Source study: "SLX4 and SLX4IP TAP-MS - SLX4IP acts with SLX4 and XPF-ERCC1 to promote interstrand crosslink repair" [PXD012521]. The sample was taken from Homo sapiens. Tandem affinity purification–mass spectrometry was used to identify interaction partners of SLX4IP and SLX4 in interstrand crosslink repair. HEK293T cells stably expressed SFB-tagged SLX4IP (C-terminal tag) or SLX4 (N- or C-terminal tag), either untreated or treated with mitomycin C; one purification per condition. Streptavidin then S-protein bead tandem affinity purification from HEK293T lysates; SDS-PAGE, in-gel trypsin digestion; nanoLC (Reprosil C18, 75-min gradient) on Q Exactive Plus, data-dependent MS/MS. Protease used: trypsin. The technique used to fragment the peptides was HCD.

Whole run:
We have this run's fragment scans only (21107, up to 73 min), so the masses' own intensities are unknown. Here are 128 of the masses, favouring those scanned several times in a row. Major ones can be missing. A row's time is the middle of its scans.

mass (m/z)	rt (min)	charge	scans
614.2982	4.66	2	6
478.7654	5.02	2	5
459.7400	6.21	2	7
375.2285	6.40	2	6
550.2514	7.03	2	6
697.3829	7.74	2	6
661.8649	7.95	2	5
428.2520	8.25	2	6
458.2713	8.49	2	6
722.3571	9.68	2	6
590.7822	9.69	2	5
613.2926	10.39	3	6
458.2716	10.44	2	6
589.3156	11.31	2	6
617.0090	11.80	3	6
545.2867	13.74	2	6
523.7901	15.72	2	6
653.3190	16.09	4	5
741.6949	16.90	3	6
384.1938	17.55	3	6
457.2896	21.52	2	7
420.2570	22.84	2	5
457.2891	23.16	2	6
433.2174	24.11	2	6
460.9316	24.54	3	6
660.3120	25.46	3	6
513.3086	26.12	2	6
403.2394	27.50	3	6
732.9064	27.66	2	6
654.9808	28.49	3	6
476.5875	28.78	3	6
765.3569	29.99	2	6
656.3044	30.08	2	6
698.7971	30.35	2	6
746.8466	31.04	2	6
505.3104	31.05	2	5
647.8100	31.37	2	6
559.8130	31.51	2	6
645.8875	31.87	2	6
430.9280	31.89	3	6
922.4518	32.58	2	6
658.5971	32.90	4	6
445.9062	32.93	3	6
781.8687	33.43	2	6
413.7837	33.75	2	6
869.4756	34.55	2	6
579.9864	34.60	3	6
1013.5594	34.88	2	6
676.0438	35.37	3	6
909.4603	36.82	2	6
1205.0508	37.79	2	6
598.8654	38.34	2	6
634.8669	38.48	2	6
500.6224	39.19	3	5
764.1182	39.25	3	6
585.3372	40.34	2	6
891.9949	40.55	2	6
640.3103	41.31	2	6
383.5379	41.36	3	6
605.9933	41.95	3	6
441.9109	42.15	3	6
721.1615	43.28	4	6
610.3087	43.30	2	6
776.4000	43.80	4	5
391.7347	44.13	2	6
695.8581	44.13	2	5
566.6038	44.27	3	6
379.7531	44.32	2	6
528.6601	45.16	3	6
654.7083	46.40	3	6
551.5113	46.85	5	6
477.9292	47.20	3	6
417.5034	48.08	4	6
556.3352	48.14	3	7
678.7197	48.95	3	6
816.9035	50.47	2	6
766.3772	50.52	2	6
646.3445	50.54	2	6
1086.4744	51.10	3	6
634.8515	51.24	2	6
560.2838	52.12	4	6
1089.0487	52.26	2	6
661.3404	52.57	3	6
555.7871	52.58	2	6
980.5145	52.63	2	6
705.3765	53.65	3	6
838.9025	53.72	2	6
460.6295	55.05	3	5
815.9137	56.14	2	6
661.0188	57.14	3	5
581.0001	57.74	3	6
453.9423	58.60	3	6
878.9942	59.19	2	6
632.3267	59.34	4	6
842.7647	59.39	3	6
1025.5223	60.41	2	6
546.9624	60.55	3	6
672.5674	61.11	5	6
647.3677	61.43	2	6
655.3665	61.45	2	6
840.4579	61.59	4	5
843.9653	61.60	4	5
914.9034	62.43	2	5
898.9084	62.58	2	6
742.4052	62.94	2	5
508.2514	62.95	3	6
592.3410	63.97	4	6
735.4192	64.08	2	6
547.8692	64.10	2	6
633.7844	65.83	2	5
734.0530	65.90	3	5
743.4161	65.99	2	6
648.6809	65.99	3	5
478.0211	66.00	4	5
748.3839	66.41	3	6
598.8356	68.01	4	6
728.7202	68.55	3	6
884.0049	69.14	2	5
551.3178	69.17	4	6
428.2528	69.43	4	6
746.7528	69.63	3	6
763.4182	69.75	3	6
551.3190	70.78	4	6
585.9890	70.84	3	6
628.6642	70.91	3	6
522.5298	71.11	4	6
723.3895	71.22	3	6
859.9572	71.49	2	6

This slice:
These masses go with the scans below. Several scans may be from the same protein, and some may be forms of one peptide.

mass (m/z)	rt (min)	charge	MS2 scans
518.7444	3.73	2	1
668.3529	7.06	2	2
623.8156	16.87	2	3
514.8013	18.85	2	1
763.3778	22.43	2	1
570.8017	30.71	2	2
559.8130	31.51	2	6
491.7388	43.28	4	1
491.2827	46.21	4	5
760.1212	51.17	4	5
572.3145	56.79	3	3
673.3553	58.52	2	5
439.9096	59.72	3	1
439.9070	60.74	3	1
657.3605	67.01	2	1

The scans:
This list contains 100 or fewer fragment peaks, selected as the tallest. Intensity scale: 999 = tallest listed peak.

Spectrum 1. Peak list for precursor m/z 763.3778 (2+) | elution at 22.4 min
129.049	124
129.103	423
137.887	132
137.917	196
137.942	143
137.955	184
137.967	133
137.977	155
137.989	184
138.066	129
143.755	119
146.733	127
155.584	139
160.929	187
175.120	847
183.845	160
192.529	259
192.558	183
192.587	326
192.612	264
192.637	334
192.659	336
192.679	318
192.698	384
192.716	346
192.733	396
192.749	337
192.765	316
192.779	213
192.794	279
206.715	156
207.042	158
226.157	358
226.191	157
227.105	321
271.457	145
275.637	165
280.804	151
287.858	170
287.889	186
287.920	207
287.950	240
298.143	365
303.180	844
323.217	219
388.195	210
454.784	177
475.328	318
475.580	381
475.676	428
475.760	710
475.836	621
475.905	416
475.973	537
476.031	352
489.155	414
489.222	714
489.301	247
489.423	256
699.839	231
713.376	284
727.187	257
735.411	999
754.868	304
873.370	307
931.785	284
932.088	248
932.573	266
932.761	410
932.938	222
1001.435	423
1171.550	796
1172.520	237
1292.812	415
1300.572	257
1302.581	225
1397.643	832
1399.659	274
Peak labels: 175.120: y1 | 226.157: b2 | 298.143: int PEA | 303.180: y3 | 754.868: p-NH3++ | 873.370: y7 | 1001.435: y8 | 1171.550: y10 | 1300.572: y11 | 1397.643: y12
Best hit: KPEAVQYYEDGAR [0.99]
From: Serine/threonine-protein phosphatase PGAM5, mitochondrial (PGAM5, Q96HS1)

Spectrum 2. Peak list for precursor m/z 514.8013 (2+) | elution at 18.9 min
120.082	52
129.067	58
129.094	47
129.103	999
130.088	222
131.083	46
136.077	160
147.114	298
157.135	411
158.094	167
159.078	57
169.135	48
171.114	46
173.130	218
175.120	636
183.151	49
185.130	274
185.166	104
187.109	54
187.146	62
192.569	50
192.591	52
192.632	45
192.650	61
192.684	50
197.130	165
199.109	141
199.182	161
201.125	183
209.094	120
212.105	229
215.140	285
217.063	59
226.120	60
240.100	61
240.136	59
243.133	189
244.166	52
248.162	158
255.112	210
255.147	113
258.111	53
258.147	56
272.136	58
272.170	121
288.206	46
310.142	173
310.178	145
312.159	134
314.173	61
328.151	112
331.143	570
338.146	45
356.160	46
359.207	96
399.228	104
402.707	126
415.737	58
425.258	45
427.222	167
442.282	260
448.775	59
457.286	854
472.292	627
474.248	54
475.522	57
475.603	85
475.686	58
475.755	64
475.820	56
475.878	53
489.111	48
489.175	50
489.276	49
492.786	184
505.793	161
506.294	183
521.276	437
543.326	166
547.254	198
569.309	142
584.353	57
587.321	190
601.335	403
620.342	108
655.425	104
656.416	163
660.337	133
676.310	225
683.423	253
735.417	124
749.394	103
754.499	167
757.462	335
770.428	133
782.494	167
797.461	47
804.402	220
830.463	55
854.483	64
Peak labels: 158.094: y1-NH3 | 175.120: y1 | 255.112: b2-NH3 | 272.136: b2 | 272.170: y5++ | 356.160: b3-NH3 | 399.228: b7++ | 425.258: y4-NH3 | 442.282: y4 | 448.775: y8-NH3++ | 457.286: y8++ | 472.292: int RTLT | 505.793: p-H2O++ | 506.294: p-NH3++ | 543.326: y5 | 569.309: b5-H2O | 587.321: b5 | 656.416: y6 | 757.462: y7 | 797.461: b7 | 854.483: b8
Best hit: DRTLTPLGR [0.99]
From: Serine/threonine-protein phosphatase PGAM5, mitochondrial (PGAM5, Q96HS1)

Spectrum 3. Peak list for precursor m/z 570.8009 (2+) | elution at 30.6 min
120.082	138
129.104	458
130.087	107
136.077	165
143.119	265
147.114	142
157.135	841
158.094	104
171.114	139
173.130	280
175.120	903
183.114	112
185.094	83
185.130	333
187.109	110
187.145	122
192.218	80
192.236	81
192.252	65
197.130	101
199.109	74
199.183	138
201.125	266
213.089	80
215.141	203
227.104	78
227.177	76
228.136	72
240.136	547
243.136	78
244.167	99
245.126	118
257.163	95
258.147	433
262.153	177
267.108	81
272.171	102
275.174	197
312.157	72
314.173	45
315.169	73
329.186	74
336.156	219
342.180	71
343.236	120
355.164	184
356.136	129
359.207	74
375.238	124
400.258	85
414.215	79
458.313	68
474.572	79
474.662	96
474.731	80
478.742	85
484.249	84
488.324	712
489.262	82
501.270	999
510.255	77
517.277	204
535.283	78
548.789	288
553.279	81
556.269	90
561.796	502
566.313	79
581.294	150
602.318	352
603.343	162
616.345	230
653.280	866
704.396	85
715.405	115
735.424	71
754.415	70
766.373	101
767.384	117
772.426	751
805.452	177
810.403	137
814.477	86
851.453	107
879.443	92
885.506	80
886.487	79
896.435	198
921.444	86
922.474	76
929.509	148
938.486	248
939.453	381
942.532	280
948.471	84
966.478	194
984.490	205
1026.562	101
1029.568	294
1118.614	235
Peak labels: 157.135: a2 | 158.094: y1-NH3 | 175.120: y1 | 185.130: b2 | 245.126: y2-NH3 | 262.153: y2 | 336.156: b3 | 375.238: y3 | 478.742: y8++ | 488.324: y4 | 535.283: y9++ | 561.796: p-H2O++ | 603.343: y5 | 653.280: b6 | 704.396: y6 | 766.373: b7 | 805.452: y7 | 851.453: a8 | 879.443: b8 | 938.486: a9 | 939.453: y8-NH3 | 948.471: b9-H2O | 966.478: b9
Best hit: AIETTDIISR plus a sodium ion in place of a proton (+21.982 Da), site not determined [0.90]
From: Serine/threonine-protein phosphatase PGAM5, mitochondrial (PGAM5, Q96HS1)

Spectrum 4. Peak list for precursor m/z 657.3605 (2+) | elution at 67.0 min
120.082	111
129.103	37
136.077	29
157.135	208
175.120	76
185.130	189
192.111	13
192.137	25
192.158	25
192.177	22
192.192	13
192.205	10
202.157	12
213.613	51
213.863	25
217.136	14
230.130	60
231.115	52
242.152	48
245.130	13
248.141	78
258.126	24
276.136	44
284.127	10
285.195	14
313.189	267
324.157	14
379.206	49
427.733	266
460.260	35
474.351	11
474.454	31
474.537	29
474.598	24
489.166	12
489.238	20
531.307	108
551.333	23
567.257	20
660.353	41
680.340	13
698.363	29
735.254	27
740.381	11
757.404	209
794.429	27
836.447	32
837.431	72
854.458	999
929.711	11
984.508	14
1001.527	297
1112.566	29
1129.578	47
Peak labels: 120.082: imm F | 157.135: a2 | 175.120: y1 | 185.130: b2 | 217.136: int FP-CO | 242.152: int LQ | 245.130: int FP | 248.141: int QF-CO | 276.136: int QF | 284.127: int PEG | 285.195: a3 | 313.189: b3 | 324.157: int PPE | 379.206: y6++ | 427.733: y7++ | 460.260: b4 | 531.307: y4 | 567.257: int PPEGW | 660.353: y5 | 680.340: int PPEGWL | 740.381: y6-NH3 | 757.404: y6 | 836.447: y7-H2O | 837.431: y7-NH3 | 854.458: y7 | 984.508: y8-NH3 | 1001.527: y8 | 1112.566: y9-NH3 | 1129.578: y9
Best hit: ALQFPPEGWLR [0.99]
From: Serine/threonine-protein phosphatase PGAM5, mitochondrial (PGAM5, Q96HS1)

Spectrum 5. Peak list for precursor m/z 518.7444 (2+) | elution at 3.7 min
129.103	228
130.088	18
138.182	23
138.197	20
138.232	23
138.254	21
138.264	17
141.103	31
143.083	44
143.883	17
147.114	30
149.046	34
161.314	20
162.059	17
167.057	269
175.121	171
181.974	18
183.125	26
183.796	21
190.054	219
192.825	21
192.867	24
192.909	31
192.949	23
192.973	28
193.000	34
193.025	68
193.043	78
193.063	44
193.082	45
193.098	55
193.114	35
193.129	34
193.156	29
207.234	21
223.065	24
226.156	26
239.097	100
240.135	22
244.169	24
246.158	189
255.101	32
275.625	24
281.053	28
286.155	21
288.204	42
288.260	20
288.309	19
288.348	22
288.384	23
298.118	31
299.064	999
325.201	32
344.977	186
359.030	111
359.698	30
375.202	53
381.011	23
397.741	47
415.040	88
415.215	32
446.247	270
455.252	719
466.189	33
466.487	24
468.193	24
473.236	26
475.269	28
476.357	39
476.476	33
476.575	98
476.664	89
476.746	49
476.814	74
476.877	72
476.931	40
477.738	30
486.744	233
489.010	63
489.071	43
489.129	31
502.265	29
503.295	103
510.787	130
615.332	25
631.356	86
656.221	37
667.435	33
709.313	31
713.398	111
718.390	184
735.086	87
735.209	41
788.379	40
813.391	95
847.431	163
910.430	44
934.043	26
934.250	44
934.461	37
Peak labels: 162.059: a1 | 175.121: y1 | 190.054: b1 | 246.158: y2 | 255.101: b2-CH4SO | 359.698: y6++ | 375.202: y3 | 415.215: y7-H2O++ | 486.744: p-CH4SO++ | 503.295: y4 | 631.356: y5 | 718.390: y6 | 847.431: y7
Best hit: [+42.0106]-M[+15.9949]ESQKEAR [0.99]
From: tRNA-uridine aminocarboxypropyltransferase 2 (DTWD2, Q8NBA8)

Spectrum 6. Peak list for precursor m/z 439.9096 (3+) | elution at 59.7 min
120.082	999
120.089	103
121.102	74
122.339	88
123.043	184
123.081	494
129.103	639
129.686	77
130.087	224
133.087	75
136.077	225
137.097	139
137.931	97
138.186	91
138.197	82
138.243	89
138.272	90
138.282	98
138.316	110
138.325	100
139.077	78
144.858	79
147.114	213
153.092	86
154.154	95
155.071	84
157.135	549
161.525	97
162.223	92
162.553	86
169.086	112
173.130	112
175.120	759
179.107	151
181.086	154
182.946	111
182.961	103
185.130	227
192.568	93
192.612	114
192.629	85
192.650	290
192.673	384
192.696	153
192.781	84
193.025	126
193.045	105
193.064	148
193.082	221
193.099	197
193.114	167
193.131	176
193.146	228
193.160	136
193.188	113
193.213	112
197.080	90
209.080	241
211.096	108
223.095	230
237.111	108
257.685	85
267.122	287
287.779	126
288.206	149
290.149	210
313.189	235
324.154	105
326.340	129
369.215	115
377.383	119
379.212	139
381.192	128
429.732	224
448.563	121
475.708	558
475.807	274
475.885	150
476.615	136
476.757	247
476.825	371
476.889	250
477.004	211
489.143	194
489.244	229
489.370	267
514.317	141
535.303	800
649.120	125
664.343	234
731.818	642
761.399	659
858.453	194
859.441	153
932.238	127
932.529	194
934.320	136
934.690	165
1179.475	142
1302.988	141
Against scan 4, this peptide measures about 4.00 Da heavier. Shared peaks include that scan's b2, b3 and y1. Moved by the same mass, divided by the ion's charge: that scan's y4 to 535.303, y5 to 664.343, y6 to 761.399, y7 to 858.453, y7++ to 429.732.
Peak labels: 120.082: imm F | 157.135: a2 | 175.120: y1 | 185.130: b2 | 288.206: y2 | 313.189: b3 | 429.732: y7++ | 535.303: y4 | 664.343: y5 | 761.399: y6 | 858.453: y7
Best hit: ALQFPPEGW[+3.9949]LR [0.90]
From: Serine/threonine-protein phosphatase PGAM5, mitochondrial (PGAM5, Q96HS1)

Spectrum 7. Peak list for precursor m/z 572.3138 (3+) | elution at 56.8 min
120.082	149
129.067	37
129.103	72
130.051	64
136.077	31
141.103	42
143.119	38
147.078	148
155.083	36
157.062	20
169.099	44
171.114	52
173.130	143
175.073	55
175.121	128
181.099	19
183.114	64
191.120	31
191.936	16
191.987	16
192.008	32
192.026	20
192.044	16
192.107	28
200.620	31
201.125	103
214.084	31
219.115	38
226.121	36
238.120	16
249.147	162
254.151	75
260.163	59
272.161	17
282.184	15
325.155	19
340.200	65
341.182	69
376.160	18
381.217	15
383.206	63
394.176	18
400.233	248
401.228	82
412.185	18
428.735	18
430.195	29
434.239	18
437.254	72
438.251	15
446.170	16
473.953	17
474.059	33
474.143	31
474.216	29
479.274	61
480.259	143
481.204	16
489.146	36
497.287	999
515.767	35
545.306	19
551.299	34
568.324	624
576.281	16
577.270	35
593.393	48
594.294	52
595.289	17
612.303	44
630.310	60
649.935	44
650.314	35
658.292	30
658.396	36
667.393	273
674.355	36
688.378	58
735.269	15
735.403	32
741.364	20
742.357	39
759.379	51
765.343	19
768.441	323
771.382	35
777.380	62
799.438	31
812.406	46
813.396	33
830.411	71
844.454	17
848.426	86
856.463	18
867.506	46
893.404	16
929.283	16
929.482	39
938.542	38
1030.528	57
Peak labels: 120.082: imm F | 129.067: int GA | 141.103: int AP-CO | 143.119: int AV-CO | 147.078: a2 | 155.083: int GP | 157.062: b2-H2O | 169.099: int AP | 171.114: int AV | 173.130: int SL-CO | 175.073: b2 | 175.121: y1 | 183.114: int SL-H2O | 191.120: int FA-CO | 192.107: y4-NH3++ | 200.620: y4++ | 201.125: int SL | 214.084: b3-H2O | 219.115: int FA | 226.121: int PGA | 249.147: y5++ | 254.151: int AVT-H2O | 272.161: int AVT | 383.206: y4-NH3 | 400.233: y4 | 412.185: b5-H2O | 430.195: b5 | 480.259: y5-NH3 | 497.287: y5 | 551.299: y6-NH3 | 568.324: y6 | 612.303: b7-H2O | 630.310: b7 | 667.393: y7 | 759.379: b8-H2O | 768.441: y8 | 777.380: b8 | 830.411: b9-H2O | 848.426: b9 | 867.506: y9 | 929.482: b10-H2O | 938.542: y10 | 1030.528: b11-H2O
Best hit: SSGPTSLFAVTVAPPGAR [0.99]
From: Heterogeneous nuclear ribonucleoprotein U (HNRNPU, Q00839)

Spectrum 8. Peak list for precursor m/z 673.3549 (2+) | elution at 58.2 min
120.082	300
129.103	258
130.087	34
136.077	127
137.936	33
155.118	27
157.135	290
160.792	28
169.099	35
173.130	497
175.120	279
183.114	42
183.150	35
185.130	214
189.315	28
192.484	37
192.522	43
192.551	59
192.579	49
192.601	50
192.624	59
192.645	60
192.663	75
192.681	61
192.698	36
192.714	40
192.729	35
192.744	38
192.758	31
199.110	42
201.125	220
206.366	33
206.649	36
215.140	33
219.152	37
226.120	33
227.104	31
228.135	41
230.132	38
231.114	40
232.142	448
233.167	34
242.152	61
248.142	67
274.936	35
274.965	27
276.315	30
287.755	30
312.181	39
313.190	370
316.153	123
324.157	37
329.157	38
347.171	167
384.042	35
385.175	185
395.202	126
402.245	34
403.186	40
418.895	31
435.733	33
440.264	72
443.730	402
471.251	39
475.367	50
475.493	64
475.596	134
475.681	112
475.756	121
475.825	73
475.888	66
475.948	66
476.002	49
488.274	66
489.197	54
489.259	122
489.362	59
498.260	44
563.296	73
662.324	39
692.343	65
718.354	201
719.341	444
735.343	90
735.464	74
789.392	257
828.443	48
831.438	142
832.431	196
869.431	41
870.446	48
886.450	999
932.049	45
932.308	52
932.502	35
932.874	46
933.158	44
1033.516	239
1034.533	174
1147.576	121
Compared with scan 4, this peptide measures about 31.99 Da heavier. Recurring here: scan 4's b2, b3 and y1. Moved by the same mass, divided by the ion's charge: that scan's y4 to 563.296, y5 to 692.343, y6 to 789.392, y6++ to 395.202, y7 to 886.450.
Peak labels: 120.082: imm F | 157.135: a2 | 175.120: y1 | 185.130: b2 | 313.190: b3 | 324.157: int PPE | 395.202: y6++ | 443.730: y7++ | 563.296: y4 | 692.343: y5 | 789.392: y6 | 869.431: y7-NH3 | 886.450: y7 | 1033.516: y8
Best hit: ALQFPPEGW[+31.9898]LR [0.85]
From: Serine/threonine-protein phosphatase PGAM5, mitochondrial (PGAM5, Q96HS1)

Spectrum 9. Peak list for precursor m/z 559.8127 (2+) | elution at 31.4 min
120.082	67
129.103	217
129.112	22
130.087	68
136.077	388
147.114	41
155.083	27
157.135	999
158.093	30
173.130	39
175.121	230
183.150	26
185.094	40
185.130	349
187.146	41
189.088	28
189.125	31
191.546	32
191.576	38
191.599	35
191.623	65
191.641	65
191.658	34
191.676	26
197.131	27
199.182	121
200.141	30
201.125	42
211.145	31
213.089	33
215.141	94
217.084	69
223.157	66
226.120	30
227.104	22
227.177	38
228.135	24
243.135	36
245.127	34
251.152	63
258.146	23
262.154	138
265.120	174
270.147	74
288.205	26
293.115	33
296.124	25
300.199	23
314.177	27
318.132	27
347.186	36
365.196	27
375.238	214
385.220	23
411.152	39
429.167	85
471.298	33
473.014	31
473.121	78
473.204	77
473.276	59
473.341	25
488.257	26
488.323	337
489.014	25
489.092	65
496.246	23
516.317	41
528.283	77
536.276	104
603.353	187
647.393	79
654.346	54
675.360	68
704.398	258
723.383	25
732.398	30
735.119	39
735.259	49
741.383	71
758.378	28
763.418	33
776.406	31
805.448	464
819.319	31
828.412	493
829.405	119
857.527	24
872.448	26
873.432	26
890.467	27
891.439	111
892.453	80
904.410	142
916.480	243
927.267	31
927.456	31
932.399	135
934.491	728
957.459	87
Relative to scan 3, the neutral mass is about 21.98 Da lighter. Recurring here: scan 3's b2, y1, y2, y3, y4, y5, y6 and y7. Moved by the same mass: scan 3's b3 to 314.177.
Peak labels: 157.135: a2 | 158.093: y1-NH3 | 173.130: int IS-CO | 175.121: y1 | 185.130: b2 | 189.088: int TD-CO | 199.182: int II-CO | 201.125: int IS | 215.141: int IE-CO | 217.084: int TD | 227.177: int II | 243.135: int IE | 245.127: y2-NH3 | 262.154: y2 | 314.177: b3 | 318.132: int TTD | 375.238: y3 | 471.298: y4-NH3 | 488.323: y4 | 603.353: y5 | 704.398: y6 | 805.448: y7 | 916.480: y8-H2O | 934.491: y8
Best hit: AIETTDIISR [0.99]
From: Serine/threonine-protein phosphatase PGAM5, mitochondrial (PGAM5, Q96HS1)

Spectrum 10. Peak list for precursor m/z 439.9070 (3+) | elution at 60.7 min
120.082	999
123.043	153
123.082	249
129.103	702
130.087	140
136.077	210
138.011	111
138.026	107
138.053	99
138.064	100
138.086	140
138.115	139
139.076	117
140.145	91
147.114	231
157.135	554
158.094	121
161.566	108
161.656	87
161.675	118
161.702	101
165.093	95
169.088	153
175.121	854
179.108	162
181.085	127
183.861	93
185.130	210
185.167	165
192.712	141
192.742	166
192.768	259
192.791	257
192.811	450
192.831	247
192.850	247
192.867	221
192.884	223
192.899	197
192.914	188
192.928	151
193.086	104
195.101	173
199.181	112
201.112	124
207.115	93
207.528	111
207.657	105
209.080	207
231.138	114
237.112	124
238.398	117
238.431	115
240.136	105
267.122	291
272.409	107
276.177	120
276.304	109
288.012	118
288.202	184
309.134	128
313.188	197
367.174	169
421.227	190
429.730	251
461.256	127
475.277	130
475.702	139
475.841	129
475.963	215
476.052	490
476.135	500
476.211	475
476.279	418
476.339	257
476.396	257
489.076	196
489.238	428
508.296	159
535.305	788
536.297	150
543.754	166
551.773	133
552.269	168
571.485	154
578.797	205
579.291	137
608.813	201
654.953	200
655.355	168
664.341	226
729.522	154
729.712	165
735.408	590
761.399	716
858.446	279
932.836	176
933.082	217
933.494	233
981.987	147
The same precursor as scan 6. Shared peaks include scan 6's b3, y1, y2, y4, y5, y6, y7 and y7++.
Peak labels: 120.082: imm F | 157.135: a2 | 158.094: y1-NH3 | 175.121: y1 | 185.130: b2 | 288.202: y2 | 313.188: b3 | 429.730: y7++ | 461.256: y3-NH3 | 535.305: y4 | 664.341: y5 | 761.399: y6 | 858.446: y7
Best hit: ALQFPPEGW[+3.9949]LR [0.90]
From: Serine/threonine-protein phosphatase PGAM5, mitochondrial (PGAM5, Q96HS1)

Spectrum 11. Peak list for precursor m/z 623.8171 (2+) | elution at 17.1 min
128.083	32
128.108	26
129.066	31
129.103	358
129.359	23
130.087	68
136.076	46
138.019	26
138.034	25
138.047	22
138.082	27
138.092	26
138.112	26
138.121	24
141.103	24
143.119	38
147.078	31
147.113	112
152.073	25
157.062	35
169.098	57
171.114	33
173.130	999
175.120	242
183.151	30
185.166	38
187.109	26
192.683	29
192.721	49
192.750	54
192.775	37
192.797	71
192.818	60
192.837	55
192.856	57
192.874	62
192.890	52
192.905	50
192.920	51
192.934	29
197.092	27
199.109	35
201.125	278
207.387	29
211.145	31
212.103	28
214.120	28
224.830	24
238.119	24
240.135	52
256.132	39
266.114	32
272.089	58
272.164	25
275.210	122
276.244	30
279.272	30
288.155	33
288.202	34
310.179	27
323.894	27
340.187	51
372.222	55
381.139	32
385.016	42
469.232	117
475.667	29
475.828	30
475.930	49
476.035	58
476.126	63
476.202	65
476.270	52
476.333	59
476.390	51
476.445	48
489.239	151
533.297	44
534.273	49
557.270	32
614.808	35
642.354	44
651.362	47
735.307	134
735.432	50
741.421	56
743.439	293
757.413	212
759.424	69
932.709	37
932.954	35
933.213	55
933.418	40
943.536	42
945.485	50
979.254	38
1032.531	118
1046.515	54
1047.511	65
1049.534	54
Peak labels: nothing assigned
Best hit: none found

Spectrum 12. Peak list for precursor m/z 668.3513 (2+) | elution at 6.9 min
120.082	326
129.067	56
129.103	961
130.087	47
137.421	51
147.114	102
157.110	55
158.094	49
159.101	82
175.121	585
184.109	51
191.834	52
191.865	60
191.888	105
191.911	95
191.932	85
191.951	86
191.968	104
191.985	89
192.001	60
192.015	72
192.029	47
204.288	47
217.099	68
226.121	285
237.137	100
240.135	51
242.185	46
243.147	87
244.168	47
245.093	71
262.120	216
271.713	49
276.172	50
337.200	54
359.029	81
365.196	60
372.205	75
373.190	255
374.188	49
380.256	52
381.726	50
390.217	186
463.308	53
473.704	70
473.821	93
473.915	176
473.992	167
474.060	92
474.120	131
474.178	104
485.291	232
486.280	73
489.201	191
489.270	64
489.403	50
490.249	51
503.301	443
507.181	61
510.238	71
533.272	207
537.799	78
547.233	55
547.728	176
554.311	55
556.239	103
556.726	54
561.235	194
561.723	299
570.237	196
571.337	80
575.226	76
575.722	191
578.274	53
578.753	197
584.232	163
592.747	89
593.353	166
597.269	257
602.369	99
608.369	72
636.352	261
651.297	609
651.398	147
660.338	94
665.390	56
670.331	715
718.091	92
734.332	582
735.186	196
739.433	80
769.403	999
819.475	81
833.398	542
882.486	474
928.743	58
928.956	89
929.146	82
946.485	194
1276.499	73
Peak labels: 120.082: imm F | 157.110: y1-H2O | 158.094: y1-NH3 | 175.121: y1 | 245.093: b2-NH3 | 262.120: b2 | 276.172: y2 | 372.205: b3-H2O | 373.190: b3-NH3 | 390.217: b3 | 485.291: b4-H2O | 486.280: b4-NH3 | 503.301: b4 | 510.238: y4 | 533.272: y5-CH4SO | 537.799: y9++ | 597.269: y5 | 602.369: b5 | 636.352: p-CH4SO++ | 670.331: y6-CH4SO | 734.332: y6 | 739.433: b6 | 769.403: y7-CH4SO | 833.398: y7 | 882.486: y8-CH4SO | 946.485: y8
Best hit: FNKIVHSSM[+15.9949]TR [0.99]
From: Serine/threonine-protein phosphatase PGAM5, mitochondrial (PGAM5, Q96HS1)

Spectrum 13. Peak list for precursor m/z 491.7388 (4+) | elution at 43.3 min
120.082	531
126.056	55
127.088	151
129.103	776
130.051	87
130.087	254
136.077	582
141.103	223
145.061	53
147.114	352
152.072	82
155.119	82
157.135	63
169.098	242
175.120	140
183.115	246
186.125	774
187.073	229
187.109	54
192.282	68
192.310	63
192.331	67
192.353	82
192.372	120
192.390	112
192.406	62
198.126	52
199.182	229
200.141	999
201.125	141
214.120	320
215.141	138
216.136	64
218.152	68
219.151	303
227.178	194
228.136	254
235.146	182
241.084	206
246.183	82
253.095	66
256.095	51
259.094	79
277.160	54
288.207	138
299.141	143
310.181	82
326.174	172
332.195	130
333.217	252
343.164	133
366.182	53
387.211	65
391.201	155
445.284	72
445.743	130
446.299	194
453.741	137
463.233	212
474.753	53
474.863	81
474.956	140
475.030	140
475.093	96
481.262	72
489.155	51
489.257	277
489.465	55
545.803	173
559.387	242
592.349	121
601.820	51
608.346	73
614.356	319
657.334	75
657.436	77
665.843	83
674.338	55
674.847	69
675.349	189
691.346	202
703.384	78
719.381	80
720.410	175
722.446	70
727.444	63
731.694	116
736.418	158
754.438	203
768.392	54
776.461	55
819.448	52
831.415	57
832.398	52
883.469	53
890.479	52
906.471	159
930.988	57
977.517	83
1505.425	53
Peak labels: 129.103: y1-H2O | 130.087: y1-NH3 | 136.077: imm Y | 147.114: y1 | 186.125: a2 | 214.120: b2 | 310.181: y2 | 343.164: b3 | 453.741: y7++ | 463.233: y3 | 489.257: y8++ | 545.803: y9++ | 665.843: y11-H2O++ | 674.847: y11++ | 691.346: y5 | 819.448: y6 | 906.471: y7 | 977.517: y8
Best hit: NVESGEEELASKLDH[+15.9949]YK [0.70]
From: Serine/threonine-protein phosphatase PGAM5, mitochondrial (PGAM5, Q96HS1), if the peptide is right

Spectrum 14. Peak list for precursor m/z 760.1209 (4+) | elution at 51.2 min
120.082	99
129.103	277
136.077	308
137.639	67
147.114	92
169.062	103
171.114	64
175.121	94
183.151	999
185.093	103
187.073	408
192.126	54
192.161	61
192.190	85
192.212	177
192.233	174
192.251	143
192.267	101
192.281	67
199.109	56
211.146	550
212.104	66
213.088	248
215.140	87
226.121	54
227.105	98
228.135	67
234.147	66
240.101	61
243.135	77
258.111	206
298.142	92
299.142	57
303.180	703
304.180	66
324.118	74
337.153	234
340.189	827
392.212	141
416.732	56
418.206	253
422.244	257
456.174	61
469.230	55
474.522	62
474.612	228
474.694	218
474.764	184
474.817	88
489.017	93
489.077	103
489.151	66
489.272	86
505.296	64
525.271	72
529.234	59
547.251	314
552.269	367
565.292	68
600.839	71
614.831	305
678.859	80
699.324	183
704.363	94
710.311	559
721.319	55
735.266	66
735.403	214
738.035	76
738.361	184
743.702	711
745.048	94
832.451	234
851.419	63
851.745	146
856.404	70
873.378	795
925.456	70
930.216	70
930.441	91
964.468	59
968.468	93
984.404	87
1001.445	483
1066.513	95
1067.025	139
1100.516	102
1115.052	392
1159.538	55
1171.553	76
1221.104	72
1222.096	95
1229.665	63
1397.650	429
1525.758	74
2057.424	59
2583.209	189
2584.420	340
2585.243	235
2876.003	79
Against scan 1, the neutral mass is about 1511.71 Da heavier. Shared peaks include that scan's y1, y3, y7, y8, y10 and y12.
Peak labels: 136.077: imm Y | 169.062: b2-H2O | 171.114: int AV | 175.121: y1 | 183.151: int PI-CO | 185.093: int PD-CO | 187.073: b2 | 199.109: int EP-CO | 211.146: int PI | 213.088: int PD | 215.140: int IE-CO | 226.121: int GAP | 227.105: int EP | 228.135: int VQ | 240.101: b3-H2O | 243.135: int IE | 258.111: b3 | 298.142: int PEA | 303.180: y3 | 337.153: b4-H2O | 340.189: int PIE | 418.206: y4 | 525.271: int PEAVQ | 529.234: y5-H2O | 547.251: y5 | 552.269: int PIEPD | 699.324: y12++ | 710.311: y6 | 735.403: int PVSHWK | 743.702: y19+++ | 856.404: y14++ | 873.378: y7 | 925.456: b17-NH3++ | 968.468: y16++ | 984.404: y8-NH3 | 1001.445: y8 | 1066.513: y18++ | 1100.516: y9 | 1115.052: y19++ | 1171.553: y10 | 1221.104: y21++ | 1397.650: y12 | 1525.758: y13
Best hit: EGAPIEPDPPVSHWKPEAVQYYEDGAR [0.99]
From: Serine/threonine-protein phosphatase PGAM5, mitochondrial (PGAM5, Q96HS1)

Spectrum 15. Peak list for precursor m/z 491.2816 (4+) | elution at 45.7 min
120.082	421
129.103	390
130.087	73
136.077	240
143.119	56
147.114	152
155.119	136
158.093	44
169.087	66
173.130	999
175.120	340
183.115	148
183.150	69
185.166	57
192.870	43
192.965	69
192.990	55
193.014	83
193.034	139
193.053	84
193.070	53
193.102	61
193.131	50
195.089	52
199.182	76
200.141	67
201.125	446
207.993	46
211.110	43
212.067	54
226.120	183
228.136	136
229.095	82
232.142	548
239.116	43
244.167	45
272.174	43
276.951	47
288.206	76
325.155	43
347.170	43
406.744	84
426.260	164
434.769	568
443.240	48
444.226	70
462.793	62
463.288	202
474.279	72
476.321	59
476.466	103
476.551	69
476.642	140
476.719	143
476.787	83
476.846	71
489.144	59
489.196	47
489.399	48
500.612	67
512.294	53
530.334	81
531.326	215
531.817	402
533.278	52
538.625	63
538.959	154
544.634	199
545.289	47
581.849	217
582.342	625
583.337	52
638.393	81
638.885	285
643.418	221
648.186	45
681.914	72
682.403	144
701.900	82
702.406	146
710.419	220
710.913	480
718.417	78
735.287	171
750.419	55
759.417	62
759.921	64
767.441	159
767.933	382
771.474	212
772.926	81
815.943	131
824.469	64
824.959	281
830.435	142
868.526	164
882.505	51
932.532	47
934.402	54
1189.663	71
Peak labels: 158.093: y1-NH3 | 173.130: a2 | 175.120: y1 | 183.115: b2-H2O | 200.141: int LN-CO | 201.125: b2 | 228.136: int LN | 229.095: int NN | 232.142: y2 | 239.116: int TH | 347.170: y3 | 406.744: y7++ | 426.260: y11+++ | 444.226: y4 | 463.288: y8++ | 474.279: y13+++ | 512.294: y14+++ | 531.817: y9++ | 582.342: y10++ | 638.885: y11++ | 682.403: y12++ | 701.900: y13-H2O++ | 702.406: y13-NH3++ | 710.913: y13++ | 759.417: y14-NH3++ | 759.921: y14-NH3++ M+1 | 767.933: y14++ | 815.943: y15-H2O++ | 824.959: y15++
Best hit: LSLNNGSITHLVIRPN[+0.9840]GR [0.99]
From: Serine/threonine-protein phosphatase PGAM5, mitochondrial (PGAM5, Q96HS1)

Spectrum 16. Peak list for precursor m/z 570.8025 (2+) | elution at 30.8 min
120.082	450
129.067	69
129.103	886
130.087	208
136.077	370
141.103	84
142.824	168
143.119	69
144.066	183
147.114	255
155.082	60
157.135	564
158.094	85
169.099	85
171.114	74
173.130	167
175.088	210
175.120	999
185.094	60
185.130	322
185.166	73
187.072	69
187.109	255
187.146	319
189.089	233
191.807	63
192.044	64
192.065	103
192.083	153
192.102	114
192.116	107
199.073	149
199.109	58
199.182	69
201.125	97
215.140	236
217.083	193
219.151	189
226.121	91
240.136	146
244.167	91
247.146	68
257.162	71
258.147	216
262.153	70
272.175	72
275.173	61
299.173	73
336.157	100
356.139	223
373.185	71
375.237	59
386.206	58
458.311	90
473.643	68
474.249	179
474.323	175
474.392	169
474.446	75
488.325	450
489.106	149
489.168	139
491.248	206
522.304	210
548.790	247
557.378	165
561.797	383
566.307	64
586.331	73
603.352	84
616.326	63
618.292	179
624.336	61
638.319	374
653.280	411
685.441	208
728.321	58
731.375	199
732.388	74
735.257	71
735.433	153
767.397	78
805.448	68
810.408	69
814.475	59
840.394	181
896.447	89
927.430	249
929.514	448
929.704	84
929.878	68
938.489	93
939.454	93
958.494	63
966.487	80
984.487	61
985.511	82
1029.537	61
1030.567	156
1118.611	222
The same precursor as scan 3 and at about the same time. The peaks in common include scan 3's b6, b9, y1, y2, y3, y4, y5 and y7.
Peak labels: 157.135: a2 | 158.094: y1-NH3 | 175.120: y1 | 185.130: b2 | 262.153: y2 | 336.157: b3 | 375.237: y3 | 488.325: y4 | 561.797: p-H2O++ | 586.331: y5-NH3 | 603.352: y5 | 653.280: b6 | 805.448: y7 | 938.489: a9 | 939.454: y8-NH3 | 966.487: b9
Best hit: AIETTDIISR + a sodium ion in place of a proton (+21.982 Da) (site open) [0.90]
From: Serine/threonine-protein phosphatase PGAM5, mitochondrial (PGAM5, Q96HS1)

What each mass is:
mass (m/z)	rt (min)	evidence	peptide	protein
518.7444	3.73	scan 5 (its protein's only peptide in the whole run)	[+42.0106]-M[+15.9949]ESQKEAR	DTWD2 (rests on one peptide)
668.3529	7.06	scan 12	FNKIVHSSM[+15.9949]TR	PGAM5
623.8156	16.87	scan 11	unassigned	-
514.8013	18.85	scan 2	DRTLTPLGR	PGAM5
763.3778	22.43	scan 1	KPEAVQYYEDGAR	PGAM5
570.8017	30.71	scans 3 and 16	AIETTDIISR + a sodium ion in place of a proton (+21.982 Da) (site open)	PGAM5
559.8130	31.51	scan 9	AIETTDIISR	PGAM5
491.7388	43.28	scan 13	NVESGEEELASKLDH[+15.9949]YK (uncertain)	PGAM5, if the peptide is right
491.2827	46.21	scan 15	LSLNNGSITHLVIRPN[+0.9840]GR	PGAM5
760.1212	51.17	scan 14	EGAPIEPDPPVSHWKPEAVQYYEDGAR	PGAM5
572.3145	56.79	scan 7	SSGPTSLFAVTVAPPGAR	HNRNPU
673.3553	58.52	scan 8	ALQFPPEGW[+31.9898]LR	PGAM5
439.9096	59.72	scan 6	ALQFPPEGW[+3.9949]LR	PGAM5
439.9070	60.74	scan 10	ALQFPPEGW[+3.9949]LR	PGAM5
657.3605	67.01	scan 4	ALQFPPEGWLR	PGAM5

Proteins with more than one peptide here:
- Scans 1, 2, 3, 4, 6, 8, 9, 10, 12, 14, 15 and 16: 7 peptides of Serine/threonine-protein phosphatase PGAM5, mitochondrial (PGAM5, Q96HS1). These scans cover residues 117-125, 142-162, 177-203 and 241-269 of its 289 residues. Scan 13 may belong here too.